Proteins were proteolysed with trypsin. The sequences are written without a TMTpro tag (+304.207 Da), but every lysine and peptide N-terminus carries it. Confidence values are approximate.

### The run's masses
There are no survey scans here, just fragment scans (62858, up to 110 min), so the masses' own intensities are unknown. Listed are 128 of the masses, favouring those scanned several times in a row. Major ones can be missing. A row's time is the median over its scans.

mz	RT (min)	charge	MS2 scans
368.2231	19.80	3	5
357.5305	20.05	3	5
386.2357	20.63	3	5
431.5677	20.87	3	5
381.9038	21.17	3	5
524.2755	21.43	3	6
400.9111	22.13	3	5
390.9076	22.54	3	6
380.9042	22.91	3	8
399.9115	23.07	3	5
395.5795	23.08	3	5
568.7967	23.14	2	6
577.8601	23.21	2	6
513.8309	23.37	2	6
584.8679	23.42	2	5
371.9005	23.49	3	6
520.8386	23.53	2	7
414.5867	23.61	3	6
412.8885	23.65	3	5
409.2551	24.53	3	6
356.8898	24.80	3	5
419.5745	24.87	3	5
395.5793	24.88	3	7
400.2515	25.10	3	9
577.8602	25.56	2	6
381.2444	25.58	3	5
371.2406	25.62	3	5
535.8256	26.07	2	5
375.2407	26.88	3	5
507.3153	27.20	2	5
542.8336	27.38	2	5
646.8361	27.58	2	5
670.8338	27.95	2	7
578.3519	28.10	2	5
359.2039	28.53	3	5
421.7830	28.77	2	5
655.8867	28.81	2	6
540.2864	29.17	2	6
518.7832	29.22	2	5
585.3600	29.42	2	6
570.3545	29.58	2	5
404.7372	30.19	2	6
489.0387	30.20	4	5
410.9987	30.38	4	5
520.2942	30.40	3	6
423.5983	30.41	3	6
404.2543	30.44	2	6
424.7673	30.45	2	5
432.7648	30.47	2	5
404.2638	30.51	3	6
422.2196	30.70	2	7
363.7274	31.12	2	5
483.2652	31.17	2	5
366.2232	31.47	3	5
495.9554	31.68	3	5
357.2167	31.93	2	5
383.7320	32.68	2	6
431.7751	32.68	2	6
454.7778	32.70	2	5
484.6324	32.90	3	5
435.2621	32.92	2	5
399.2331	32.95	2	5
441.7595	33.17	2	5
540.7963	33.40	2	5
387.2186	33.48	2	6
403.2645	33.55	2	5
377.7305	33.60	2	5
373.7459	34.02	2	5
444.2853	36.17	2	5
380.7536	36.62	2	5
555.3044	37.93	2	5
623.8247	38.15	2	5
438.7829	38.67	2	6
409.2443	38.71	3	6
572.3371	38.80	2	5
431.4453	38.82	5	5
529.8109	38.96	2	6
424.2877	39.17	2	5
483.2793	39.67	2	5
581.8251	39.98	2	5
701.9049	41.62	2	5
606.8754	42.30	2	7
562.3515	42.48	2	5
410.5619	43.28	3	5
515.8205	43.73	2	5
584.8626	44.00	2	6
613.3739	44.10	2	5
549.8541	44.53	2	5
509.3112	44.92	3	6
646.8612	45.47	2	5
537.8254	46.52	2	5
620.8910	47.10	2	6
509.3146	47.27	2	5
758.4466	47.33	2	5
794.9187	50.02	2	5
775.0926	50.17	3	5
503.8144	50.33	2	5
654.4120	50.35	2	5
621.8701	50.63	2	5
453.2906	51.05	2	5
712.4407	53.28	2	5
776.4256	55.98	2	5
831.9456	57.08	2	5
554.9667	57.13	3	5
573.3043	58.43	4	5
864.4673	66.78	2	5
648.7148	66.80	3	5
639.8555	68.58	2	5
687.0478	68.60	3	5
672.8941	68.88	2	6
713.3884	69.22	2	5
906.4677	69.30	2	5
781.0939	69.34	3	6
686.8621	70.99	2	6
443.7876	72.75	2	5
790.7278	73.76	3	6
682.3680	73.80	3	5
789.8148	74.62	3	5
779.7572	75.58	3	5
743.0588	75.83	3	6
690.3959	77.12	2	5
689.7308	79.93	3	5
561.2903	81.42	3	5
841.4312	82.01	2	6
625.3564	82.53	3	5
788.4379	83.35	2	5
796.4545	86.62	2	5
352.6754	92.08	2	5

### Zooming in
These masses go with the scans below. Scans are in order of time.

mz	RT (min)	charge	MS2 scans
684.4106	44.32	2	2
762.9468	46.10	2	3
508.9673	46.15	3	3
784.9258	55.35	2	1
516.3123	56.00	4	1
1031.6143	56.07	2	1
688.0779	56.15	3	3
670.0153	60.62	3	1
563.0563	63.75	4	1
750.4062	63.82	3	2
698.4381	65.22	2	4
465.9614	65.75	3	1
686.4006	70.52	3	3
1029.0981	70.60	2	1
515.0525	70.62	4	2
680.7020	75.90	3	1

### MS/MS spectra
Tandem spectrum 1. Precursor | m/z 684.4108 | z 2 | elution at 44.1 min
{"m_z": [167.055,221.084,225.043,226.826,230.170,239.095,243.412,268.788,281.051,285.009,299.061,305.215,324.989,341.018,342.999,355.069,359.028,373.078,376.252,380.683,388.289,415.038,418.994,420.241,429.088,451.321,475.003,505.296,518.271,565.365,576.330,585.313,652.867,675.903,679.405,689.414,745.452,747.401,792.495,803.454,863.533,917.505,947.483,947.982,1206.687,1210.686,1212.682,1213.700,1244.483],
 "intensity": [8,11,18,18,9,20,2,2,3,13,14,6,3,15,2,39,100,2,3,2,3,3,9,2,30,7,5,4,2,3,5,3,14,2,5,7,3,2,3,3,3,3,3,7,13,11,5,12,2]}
Peptide matches:
1. AEALNNK 0.90
Peak annotations:
305.215 cleaved tag
376.252 b1
451.321 y1
505.296 b2
565.365 y2
576.330 b3
675.903 p-NH3²⁺
679.405 y3
689.414 b4
792.495 y4
803.454 b5
863.533 y5
917.505 b6

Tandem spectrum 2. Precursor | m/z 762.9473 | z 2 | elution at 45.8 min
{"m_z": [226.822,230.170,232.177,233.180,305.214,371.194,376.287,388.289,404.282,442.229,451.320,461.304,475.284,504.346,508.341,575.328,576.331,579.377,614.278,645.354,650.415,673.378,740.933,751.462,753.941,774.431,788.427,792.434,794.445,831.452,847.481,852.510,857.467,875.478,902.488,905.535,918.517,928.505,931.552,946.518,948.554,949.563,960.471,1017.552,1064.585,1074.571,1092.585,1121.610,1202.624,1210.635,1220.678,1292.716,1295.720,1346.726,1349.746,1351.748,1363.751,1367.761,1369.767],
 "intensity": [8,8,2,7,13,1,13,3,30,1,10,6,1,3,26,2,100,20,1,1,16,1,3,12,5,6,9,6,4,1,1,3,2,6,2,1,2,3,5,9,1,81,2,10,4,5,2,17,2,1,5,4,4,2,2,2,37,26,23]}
Peptide matches:
1. VGDPTTAAGK 0.99
Peak annotations:
305.214 cleaved tag
371.194 int PTTA
376.287 a1
404.282 b1
442.229 int PTTAA
451.320 y1
461.304 b2
475.284 y7²⁺
508.341 y2
576.331 b3
579.377 y3
650.415 y4
673.378 b4
751.462 y5
753.941 p-H2O²⁺
774.431 b5
847.481 a6
852.510 y6
857.467 b6-H2O
875.478 b6
918.517 a7
928.505 b7-H2O
931.552 y7-H2O
946.518 b7
949.563 y7
1017.552 b8
1064.585 y8
1074.571 b9
1121.610 y9

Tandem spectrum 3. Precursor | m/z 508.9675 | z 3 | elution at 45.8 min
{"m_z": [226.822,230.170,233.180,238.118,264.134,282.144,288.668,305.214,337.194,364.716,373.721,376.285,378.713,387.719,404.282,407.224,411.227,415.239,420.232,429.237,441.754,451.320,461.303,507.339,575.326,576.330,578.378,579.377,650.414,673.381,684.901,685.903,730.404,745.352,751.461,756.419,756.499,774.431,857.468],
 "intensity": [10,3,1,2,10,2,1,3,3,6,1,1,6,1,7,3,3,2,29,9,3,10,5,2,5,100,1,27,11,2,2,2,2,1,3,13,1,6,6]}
The same neutral mass as scan 2, at another charge and at about the same time. Recurring here: that scan's b2, b3, b4, b5, y1, y3, y4 and y5.
Peptide matches:
1. VGDPTTAAGK 0.99
Peak annotations:
305.214 cleaved tag
376.285 a1
404.282 b1
451.320 y1
461.303 b2
576.330 b3
579.377 y3
650.414 y4
673.381 b4
751.461 y5
756.419 b5-H2O
774.431 b5
857.468 b6-H2O

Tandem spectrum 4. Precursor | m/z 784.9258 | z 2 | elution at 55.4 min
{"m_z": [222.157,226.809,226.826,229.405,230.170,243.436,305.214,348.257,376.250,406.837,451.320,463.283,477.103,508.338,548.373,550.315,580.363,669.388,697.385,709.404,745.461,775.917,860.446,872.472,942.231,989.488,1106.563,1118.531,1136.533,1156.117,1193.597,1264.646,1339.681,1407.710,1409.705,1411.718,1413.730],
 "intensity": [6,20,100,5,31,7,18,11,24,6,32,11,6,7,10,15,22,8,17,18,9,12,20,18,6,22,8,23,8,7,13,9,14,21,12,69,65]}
Peptide matches:
1. ASSFYEEK 0.99
Peak annotations:
305.214 cleaved tag
348.257 a1
376.250 b1
451.320 y1
463.283 b2
550.315 b3
580.363 y2
669.388 a4
697.385 b4
709.404 y3
775.917 p-H2O²⁺
860.446 b5
872.472 y4
989.488 b6
1106.563 y6
1118.531 b7
1193.597 y7

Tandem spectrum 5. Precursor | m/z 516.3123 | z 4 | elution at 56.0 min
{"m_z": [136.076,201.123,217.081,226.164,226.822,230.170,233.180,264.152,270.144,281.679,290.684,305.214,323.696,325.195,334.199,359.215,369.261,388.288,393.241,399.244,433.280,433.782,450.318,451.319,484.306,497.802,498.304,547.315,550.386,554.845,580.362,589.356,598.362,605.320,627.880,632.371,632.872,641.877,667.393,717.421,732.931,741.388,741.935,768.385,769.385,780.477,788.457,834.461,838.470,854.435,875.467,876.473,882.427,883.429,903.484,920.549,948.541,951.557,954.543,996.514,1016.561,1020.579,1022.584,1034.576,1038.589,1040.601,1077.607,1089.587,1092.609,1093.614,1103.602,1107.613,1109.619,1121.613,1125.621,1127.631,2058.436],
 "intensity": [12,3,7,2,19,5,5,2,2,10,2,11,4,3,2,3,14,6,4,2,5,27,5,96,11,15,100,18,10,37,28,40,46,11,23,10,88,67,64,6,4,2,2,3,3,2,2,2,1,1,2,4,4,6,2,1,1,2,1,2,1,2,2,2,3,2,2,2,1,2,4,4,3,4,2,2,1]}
Peptide matches:
1. KEELSSISEK 0.99
Peak annotations:
201.123 int LS
217.081 int SE
226.164 y1²⁺
281.679 y2-H2O²⁺
290.684 y2²⁺
305.214 cleaved tag
325.195 y3-H2O²⁺
334.199 y3²⁺
369.261 b1²⁺
433.782 b2²⁺
451.319 y1
498.304 b3²⁺
554.845 b4²⁺
580.362 y2
589.356 b5-H2O²⁺
598.362 b5²⁺
632.872 b6-H2O²⁺
641.877 b6²⁺
667.393 y3
732.931 b8-H2O²⁺
741.935 b8²⁺
780.477 y4
954.543 y6

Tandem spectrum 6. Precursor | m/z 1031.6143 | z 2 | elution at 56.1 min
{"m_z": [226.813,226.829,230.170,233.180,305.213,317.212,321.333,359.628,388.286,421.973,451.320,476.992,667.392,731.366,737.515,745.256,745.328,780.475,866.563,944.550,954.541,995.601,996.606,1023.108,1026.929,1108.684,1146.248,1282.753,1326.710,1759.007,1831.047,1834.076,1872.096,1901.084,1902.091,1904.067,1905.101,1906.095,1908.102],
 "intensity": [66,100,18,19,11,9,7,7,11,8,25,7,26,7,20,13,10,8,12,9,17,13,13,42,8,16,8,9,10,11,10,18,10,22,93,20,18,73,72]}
The same neutral mass as scan 5, in a different charge state and at about the same time. Recurring here: that scan's y1, y3, y4 and y6.
Peptide matches:
1. KEELSSISEK 0.99
Peak annotations:
305.213 cleaved tag
451.320 y1
667.392 y3
737.515 b1
780.475 y4
866.563 b2
954.541 y6
995.601 b3
996.606 b3+i
1023.108 p-NH3²⁺
1108.684 b4
1282.753 b6

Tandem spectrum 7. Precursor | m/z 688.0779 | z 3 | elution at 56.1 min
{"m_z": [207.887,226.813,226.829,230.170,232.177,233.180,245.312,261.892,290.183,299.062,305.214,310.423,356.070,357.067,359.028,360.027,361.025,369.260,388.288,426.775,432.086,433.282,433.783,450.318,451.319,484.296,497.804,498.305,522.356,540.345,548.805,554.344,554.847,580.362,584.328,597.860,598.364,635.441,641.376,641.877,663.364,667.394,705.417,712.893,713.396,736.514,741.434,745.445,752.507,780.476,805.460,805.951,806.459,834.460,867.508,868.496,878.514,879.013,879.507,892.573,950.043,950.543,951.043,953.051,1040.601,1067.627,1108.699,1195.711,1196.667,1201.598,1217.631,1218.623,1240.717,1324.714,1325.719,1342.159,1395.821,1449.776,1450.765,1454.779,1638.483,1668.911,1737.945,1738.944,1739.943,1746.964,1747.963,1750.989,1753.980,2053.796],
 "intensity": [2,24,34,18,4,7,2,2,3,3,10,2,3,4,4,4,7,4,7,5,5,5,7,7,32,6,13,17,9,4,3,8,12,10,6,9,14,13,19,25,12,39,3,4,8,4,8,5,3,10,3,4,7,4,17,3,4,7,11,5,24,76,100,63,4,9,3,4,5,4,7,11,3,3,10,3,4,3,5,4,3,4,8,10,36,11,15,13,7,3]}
The same neutral mass as scan 6, in a different charge state and at about the same time. Recurring here: that scan's b4, y1, y3 and y4.
Peptide matches:
1. KEELSSISEK 0.99
Peak annotations:
305.214 cleaved tag
369.260 b1²⁺
433.783 b2²⁺
451.319 y1
498.305 b3²⁺
554.847 b4²⁺
580.362 y2
598.364 b5²⁺
641.877 b6²⁺
663.364 y9²⁺
667.394 y3
780.476 y4
806.459 b9²⁺
867.508 y5
1067.627 y7
1108.699 b4
1195.711 b5
1196.667 y8
1325.719 y9
1395.821 b7

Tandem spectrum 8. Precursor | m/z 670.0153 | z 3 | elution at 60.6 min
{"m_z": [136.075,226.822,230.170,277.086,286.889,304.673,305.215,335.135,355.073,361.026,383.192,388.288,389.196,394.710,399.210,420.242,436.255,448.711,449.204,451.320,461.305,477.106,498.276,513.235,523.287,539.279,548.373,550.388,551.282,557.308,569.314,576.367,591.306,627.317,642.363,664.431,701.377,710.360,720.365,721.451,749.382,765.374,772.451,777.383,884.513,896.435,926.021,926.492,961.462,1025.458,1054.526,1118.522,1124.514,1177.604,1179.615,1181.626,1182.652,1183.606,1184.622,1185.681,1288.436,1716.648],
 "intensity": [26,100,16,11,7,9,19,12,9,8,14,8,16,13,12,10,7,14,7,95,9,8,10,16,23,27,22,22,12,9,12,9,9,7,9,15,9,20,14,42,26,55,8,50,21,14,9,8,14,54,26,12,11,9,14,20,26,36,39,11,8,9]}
Peptide matches:
1. M[+15.9949]SPEMEVYGNVK 0.50
2. MSP[+15.9949]EMEVYGNVK 0.25
3. MSPEM[+15.9949]EVYGNVK 0.25
Peak annotations for the leading candidate:
136.075 imm. Y
305.215 cleaved tag
335.135 int YGN
449.204 int EVYG
451.320 y1
539.279 b2
550.388 y2
664.431 y3
701.377 b4-CH4SO
721.451 y4
765.374 b4
884.513 y5
961.462 b6-CH4SO
1025.458 b6
1124.514 b7

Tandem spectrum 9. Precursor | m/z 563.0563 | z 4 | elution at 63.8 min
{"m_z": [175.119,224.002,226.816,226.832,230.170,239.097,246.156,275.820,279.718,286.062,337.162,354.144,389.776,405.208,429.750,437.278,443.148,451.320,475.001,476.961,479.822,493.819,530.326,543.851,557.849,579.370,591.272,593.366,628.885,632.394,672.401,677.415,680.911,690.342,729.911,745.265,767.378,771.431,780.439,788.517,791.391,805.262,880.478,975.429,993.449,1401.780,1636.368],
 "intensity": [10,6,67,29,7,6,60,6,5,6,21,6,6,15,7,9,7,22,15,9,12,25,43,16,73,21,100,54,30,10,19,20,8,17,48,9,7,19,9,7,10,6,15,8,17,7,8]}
Peptide matches:
1. LRELGIQAASDTVGETER 0.99
Peak annotations:
175.119 y1
337.162 y6-NH3²⁺
405.208 y3
437.278 b5²⁺
493.819 b6²⁺
557.849 b7²⁺
591.272 y5
593.366 b8²⁺
628.885 b9²⁺
672.401 b10²⁺
690.342 y6
729.911 b11²⁺
771.431 b12-H2O²⁺
780.439 b12²⁺
791.391 y7
975.429 y9-H2O
993.449 y9

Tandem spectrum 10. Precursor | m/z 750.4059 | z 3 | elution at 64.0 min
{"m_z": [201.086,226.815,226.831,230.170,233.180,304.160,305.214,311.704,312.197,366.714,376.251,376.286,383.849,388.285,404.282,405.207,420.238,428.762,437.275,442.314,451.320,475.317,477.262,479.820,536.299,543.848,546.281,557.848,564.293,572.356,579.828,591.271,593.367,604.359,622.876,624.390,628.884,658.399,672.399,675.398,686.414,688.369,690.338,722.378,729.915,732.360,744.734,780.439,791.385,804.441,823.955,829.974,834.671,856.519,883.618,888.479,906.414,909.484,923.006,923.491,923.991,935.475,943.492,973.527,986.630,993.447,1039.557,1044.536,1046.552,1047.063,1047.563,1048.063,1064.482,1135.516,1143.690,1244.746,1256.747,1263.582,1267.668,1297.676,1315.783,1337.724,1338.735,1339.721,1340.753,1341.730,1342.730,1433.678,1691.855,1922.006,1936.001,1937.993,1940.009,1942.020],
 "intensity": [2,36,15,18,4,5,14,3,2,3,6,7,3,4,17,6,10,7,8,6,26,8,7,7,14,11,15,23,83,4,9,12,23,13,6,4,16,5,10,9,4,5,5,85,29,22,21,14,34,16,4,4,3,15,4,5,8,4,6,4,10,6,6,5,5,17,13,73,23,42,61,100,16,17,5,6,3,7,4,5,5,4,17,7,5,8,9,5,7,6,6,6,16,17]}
The same neutral mass as scan 9, in a different charge state and at about the same time. Shared peaks include that scan's b10²⁺, b11²⁺, b12²⁺, y3, y5, y6, y7 and y9.
Peptide matches:
1. LRELGIQAASDTVGETER 0.99
Peak annotations:
304.160 y2
305.214 cleaved tag
405.207 y3
428.762 b5-NH3²⁺
437.275 b5²⁺
557.848 b7²⁺
591.271 y5
593.367 b8²⁺
628.884 b9²⁺
672.399 b10²⁺
686.414 b3-NH3
690.338 y6
729.915 b11²⁺
744.734 p-NH3³⁺
780.439 b12²⁺
791.385 y7
829.974 b13²⁺
856.519 b5-NH3
906.414 y8
923.006 b15²⁺
973.527 b16²⁺
986.630 b6
993.447 y9
1064.482 y10
1135.516 y11
1256.747 b9
1263.582 y12
1433.678 y14
Likely co-fragmented peptide: VAEAEMATMEKK (3+, m/z 750.76): y1 451.320, b2 475.317, b3 604.359, b4 675.398, b5 804.441, y2 883.618, b6 935.475, y5 1244.746, y6 1315.783

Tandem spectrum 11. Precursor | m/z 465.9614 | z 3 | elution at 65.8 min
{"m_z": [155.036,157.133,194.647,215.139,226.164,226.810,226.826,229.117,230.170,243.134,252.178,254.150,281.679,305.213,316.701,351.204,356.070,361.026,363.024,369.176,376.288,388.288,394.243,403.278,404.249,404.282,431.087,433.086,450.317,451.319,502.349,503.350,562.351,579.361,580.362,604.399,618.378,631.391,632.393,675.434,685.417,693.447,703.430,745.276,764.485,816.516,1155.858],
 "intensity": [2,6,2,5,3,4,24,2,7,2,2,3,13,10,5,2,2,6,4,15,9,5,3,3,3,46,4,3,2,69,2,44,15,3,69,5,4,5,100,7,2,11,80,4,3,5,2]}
Peptide matches:
1. VVEALEK 0.99
Peak annotations:
215.139 int LE-CO
226.164 y1²⁺
229.117 int VE
243.134 int LE
281.679 y2-H2O²⁺
305.213 cleaved tag
376.288 a1
404.282 b1
451.319 y1
503.350 b2
562.351 y2-H2O
580.362 y2
604.399 a3
632.393 b3
675.434 y3-H2O
685.417 b4-H2O
693.447 y3
703.430 b4
764.485 y4
816.516 b5

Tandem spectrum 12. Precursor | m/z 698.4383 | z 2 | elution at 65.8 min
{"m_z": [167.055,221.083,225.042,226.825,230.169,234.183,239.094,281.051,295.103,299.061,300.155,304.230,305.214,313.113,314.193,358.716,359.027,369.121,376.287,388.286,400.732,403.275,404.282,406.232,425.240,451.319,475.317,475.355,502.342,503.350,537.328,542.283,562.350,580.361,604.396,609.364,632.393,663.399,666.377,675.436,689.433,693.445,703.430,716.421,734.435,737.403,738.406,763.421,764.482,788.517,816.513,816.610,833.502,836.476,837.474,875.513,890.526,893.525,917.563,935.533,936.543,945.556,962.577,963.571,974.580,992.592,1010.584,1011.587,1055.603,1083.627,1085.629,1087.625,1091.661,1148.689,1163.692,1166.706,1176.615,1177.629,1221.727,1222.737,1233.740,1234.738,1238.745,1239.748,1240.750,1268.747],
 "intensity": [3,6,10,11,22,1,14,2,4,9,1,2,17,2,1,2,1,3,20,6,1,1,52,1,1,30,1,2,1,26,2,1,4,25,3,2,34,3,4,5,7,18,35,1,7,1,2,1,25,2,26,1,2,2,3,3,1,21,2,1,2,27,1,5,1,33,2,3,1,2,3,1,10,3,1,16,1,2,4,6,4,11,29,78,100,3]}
Same neutral mass as scan 11, in a different charge state and at about the same time. The peaks in common include that scan's b2, b3, b4, b5, y1, y2, y3 and y4.
Peptide matches:
1. VVEALEK 0.99
Peak annotations:
300.155 int VEA
305.214 cleaved tag
376.287 a1
404.282 b1
451.319 y1
475.355 a2
503.350 b2
562.350 y2-H2O
580.361 y2
604.396 a3
632.393 b3
675.436 y3-H2O
689.433 p-H2O²⁺
693.445 y3
703.430 b4
764.482 y4
788.517 a5
816.513 b5
875.513 y5-H2O
893.525 y5
917.563 a6
945.556 b6
974.580 y6-H2O
992.592 y6

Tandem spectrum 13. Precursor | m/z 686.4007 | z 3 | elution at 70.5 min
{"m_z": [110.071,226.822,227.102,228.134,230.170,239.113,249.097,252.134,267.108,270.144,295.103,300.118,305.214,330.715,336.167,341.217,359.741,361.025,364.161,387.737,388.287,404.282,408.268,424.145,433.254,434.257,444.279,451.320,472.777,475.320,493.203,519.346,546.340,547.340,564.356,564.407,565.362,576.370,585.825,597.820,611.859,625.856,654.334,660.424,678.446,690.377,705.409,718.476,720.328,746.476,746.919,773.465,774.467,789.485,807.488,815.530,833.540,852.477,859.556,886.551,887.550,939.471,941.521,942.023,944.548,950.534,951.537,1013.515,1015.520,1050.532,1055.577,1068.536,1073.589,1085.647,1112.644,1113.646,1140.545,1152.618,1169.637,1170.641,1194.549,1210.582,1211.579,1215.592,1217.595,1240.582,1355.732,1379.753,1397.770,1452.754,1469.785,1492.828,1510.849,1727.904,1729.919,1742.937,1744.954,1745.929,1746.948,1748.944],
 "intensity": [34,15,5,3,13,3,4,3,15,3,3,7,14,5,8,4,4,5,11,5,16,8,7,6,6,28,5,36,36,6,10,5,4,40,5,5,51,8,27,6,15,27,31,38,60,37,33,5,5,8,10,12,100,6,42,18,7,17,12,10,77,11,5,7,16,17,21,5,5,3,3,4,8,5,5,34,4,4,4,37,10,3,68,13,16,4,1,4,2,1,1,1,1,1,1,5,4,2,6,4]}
Peptide matches:
1. EILNLPEHELNK 0.99
Peak annotations:
110.071 imm. H
227.102 int PE
228.134 int LN
239.113 int EH-CO
249.097 int EH-H2O
267.108 int EH
305.214 cleaved tag
341.217 int ILN
364.161 int PEH
434.257 b1
451.320 y1
472.777 y5²⁺
493.203 int PEHE
519.346 a2
547.340 b2
565.362 y2
585.825 y7²⁺
625.856 b8²⁺
660.424 b3
678.446 y3
690.377 b9²⁺
720.328 int PEHELN
746.476 a4
746.919 b10²⁺
774.467 b4
789.485 y4-H2O
807.488 y4
859.556 a5
887.550 b5
944.548 y5
1055.577 y6-H2O
1073.589 y6
1085.647 a7
1113.646 b7
1170.641 y7
1379.753 b9
1397.770 y9
1492.828 b10
1510.849 y10

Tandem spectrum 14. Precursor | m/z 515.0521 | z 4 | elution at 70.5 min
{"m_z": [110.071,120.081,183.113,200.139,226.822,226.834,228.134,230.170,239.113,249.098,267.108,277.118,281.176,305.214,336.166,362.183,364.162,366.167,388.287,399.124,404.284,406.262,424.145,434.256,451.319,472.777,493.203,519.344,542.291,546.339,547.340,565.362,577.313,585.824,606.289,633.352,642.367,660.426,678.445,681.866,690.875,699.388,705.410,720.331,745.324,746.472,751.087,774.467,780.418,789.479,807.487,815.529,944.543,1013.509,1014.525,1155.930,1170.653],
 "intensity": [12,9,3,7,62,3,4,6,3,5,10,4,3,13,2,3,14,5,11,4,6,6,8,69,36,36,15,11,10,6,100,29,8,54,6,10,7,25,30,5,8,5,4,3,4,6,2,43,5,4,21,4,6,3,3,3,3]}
The same neutral mass as scan 13, in a different charge state and at about the same time. Recurring here: scan 13's b4, y1, y2, y3, y4, y5, y5²⁺ and y7²⁺.
Peptide matches:
1. EILNLPEHELNK 0.99
Peak annotations:
110.071 imm. H
200.139 int LN-CO
228.134 int LN
239.113 int EH-CO
249.098 int EH-H2O
267.108 int EH
305.214 cleaved tag
364.162 int PEH
406.262 a1
434.256 b1
451.319 y1
472.777 y5²⁺
493.203 int PEHE
519.344 a2
547.340 b2
565.362 y2
577.313 y7-NH3²⁺
585.824 y7²⁺
606.289 int PEHEL
642.367 y8²⁺
660.426 b3
678.445 y3
681.866 b9-NH3²⁺
690.875 y9-NH3²⁺
699.388 y9²⁺
720.331 int PEHELN
746.472 a4
774.467 b4
789.479 y4-H2O
807.487 y4
944.543 y5

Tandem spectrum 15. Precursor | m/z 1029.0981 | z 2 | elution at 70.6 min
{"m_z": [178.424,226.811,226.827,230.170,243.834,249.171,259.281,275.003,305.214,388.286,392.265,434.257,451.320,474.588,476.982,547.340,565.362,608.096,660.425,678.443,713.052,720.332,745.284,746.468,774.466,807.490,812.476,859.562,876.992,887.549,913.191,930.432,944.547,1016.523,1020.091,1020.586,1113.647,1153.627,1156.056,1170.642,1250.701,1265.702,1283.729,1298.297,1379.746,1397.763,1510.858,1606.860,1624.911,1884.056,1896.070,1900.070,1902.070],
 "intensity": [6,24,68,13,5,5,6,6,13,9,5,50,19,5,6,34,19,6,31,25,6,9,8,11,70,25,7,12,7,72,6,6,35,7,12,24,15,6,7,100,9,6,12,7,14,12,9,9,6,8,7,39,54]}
Same neutral mass as scan 13, at another charge and at about the same time. Recurring here: that scan's y1, y2, y3, y4, y5, y7, y9 and y10.
Peptide matches:
1. EILNLPEHELNK 0.99
Peak annotations:
305.214 cleaved tag
434.257 b1
451.320 y1
547.340 b2
565.362 y2
660.425 b3
678.443 y3
720.332 int PEHELN
746.468 a4
774.466 b4
807.490 y4
812.476 y11²⁺
859.562 a5
887.549 b5
944.547 y5
1020.091 p-H2O²⁺
1020.586 p-NH3²⁺
1113.647 b7
1153.627 y7-NH3
1170.642 y7
1250.701 b8
1283.729 y8
1379.746 b9
1397.763 y9
1510.858 y10
1606.860 b11

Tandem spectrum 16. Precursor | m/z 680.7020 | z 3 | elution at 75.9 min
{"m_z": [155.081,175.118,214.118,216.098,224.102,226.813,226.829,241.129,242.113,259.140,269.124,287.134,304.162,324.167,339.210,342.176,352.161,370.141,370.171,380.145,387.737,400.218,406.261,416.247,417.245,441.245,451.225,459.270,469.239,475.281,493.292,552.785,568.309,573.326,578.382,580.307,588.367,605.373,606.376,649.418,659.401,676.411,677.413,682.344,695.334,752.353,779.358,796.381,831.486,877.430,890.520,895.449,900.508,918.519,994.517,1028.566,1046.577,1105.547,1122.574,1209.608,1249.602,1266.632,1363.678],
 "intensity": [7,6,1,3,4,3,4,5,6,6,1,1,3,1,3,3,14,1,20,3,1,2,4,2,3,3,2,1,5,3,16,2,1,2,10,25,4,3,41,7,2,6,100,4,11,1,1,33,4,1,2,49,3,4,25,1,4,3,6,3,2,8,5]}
Peptide matches:
1. TSLAPGSQVVTDYLER 0.99
Peak annotations:
155.081 int PG
175.118 y1
216.098 int SQ
224.102 int PGS-H2O
242.113 int PGS
287.134 y2-NH3
304.162 y2
370.171 int PGSQ
380.145 int TDY
400.218 y3-NH3
406.261 b1
417.245 y3
469.239 int PGSQV
475.281 b2-H2O
493.292 b2
552.785 y9-H2O²⁺
568.309 int PGSQVV
578.382 a3
580.307 y4
588.367 b3-H2O
606.376 b3
649.418 a4
659.401 b4-H2O
677.413 b4
682.344 y12²⁺
695.334 y5
779.358 y6-NH3
796.381 y6
831.486 b6
890.520 a7
895.449 y7
900.508 b7-H2O
918.519 b7
994.517 y8
1028.566 b8-H2O
1046.577 b8
1105.547 y9-NH3
1122.574 y9
1209.608 y10
1249.602 y11-NH3
1266.632 y11
1363.678 y12

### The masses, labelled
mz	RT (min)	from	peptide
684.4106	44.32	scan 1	AEALNNK
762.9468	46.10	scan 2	VGDPTTAAGK
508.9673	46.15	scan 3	VGDPTTAAGK
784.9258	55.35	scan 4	ASSFYEEK
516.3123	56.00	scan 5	KEELSSISEK
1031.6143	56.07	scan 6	KEELSSISEK
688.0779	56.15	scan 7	KEELSSISEK
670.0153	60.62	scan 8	M[+15.9949]SPEMEVYGNVK (site uncertain)
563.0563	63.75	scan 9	LRELGIQAASDTVGETER
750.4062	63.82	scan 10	LRELGIQAASDTVGETER
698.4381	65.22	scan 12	VVEALEK
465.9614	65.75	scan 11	VVEALEK
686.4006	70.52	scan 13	EILNLPEHELNK
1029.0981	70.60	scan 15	EILNLPEHELNK
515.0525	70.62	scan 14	EILNLPEHELNK
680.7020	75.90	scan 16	TSLAPGSQVVTDYLER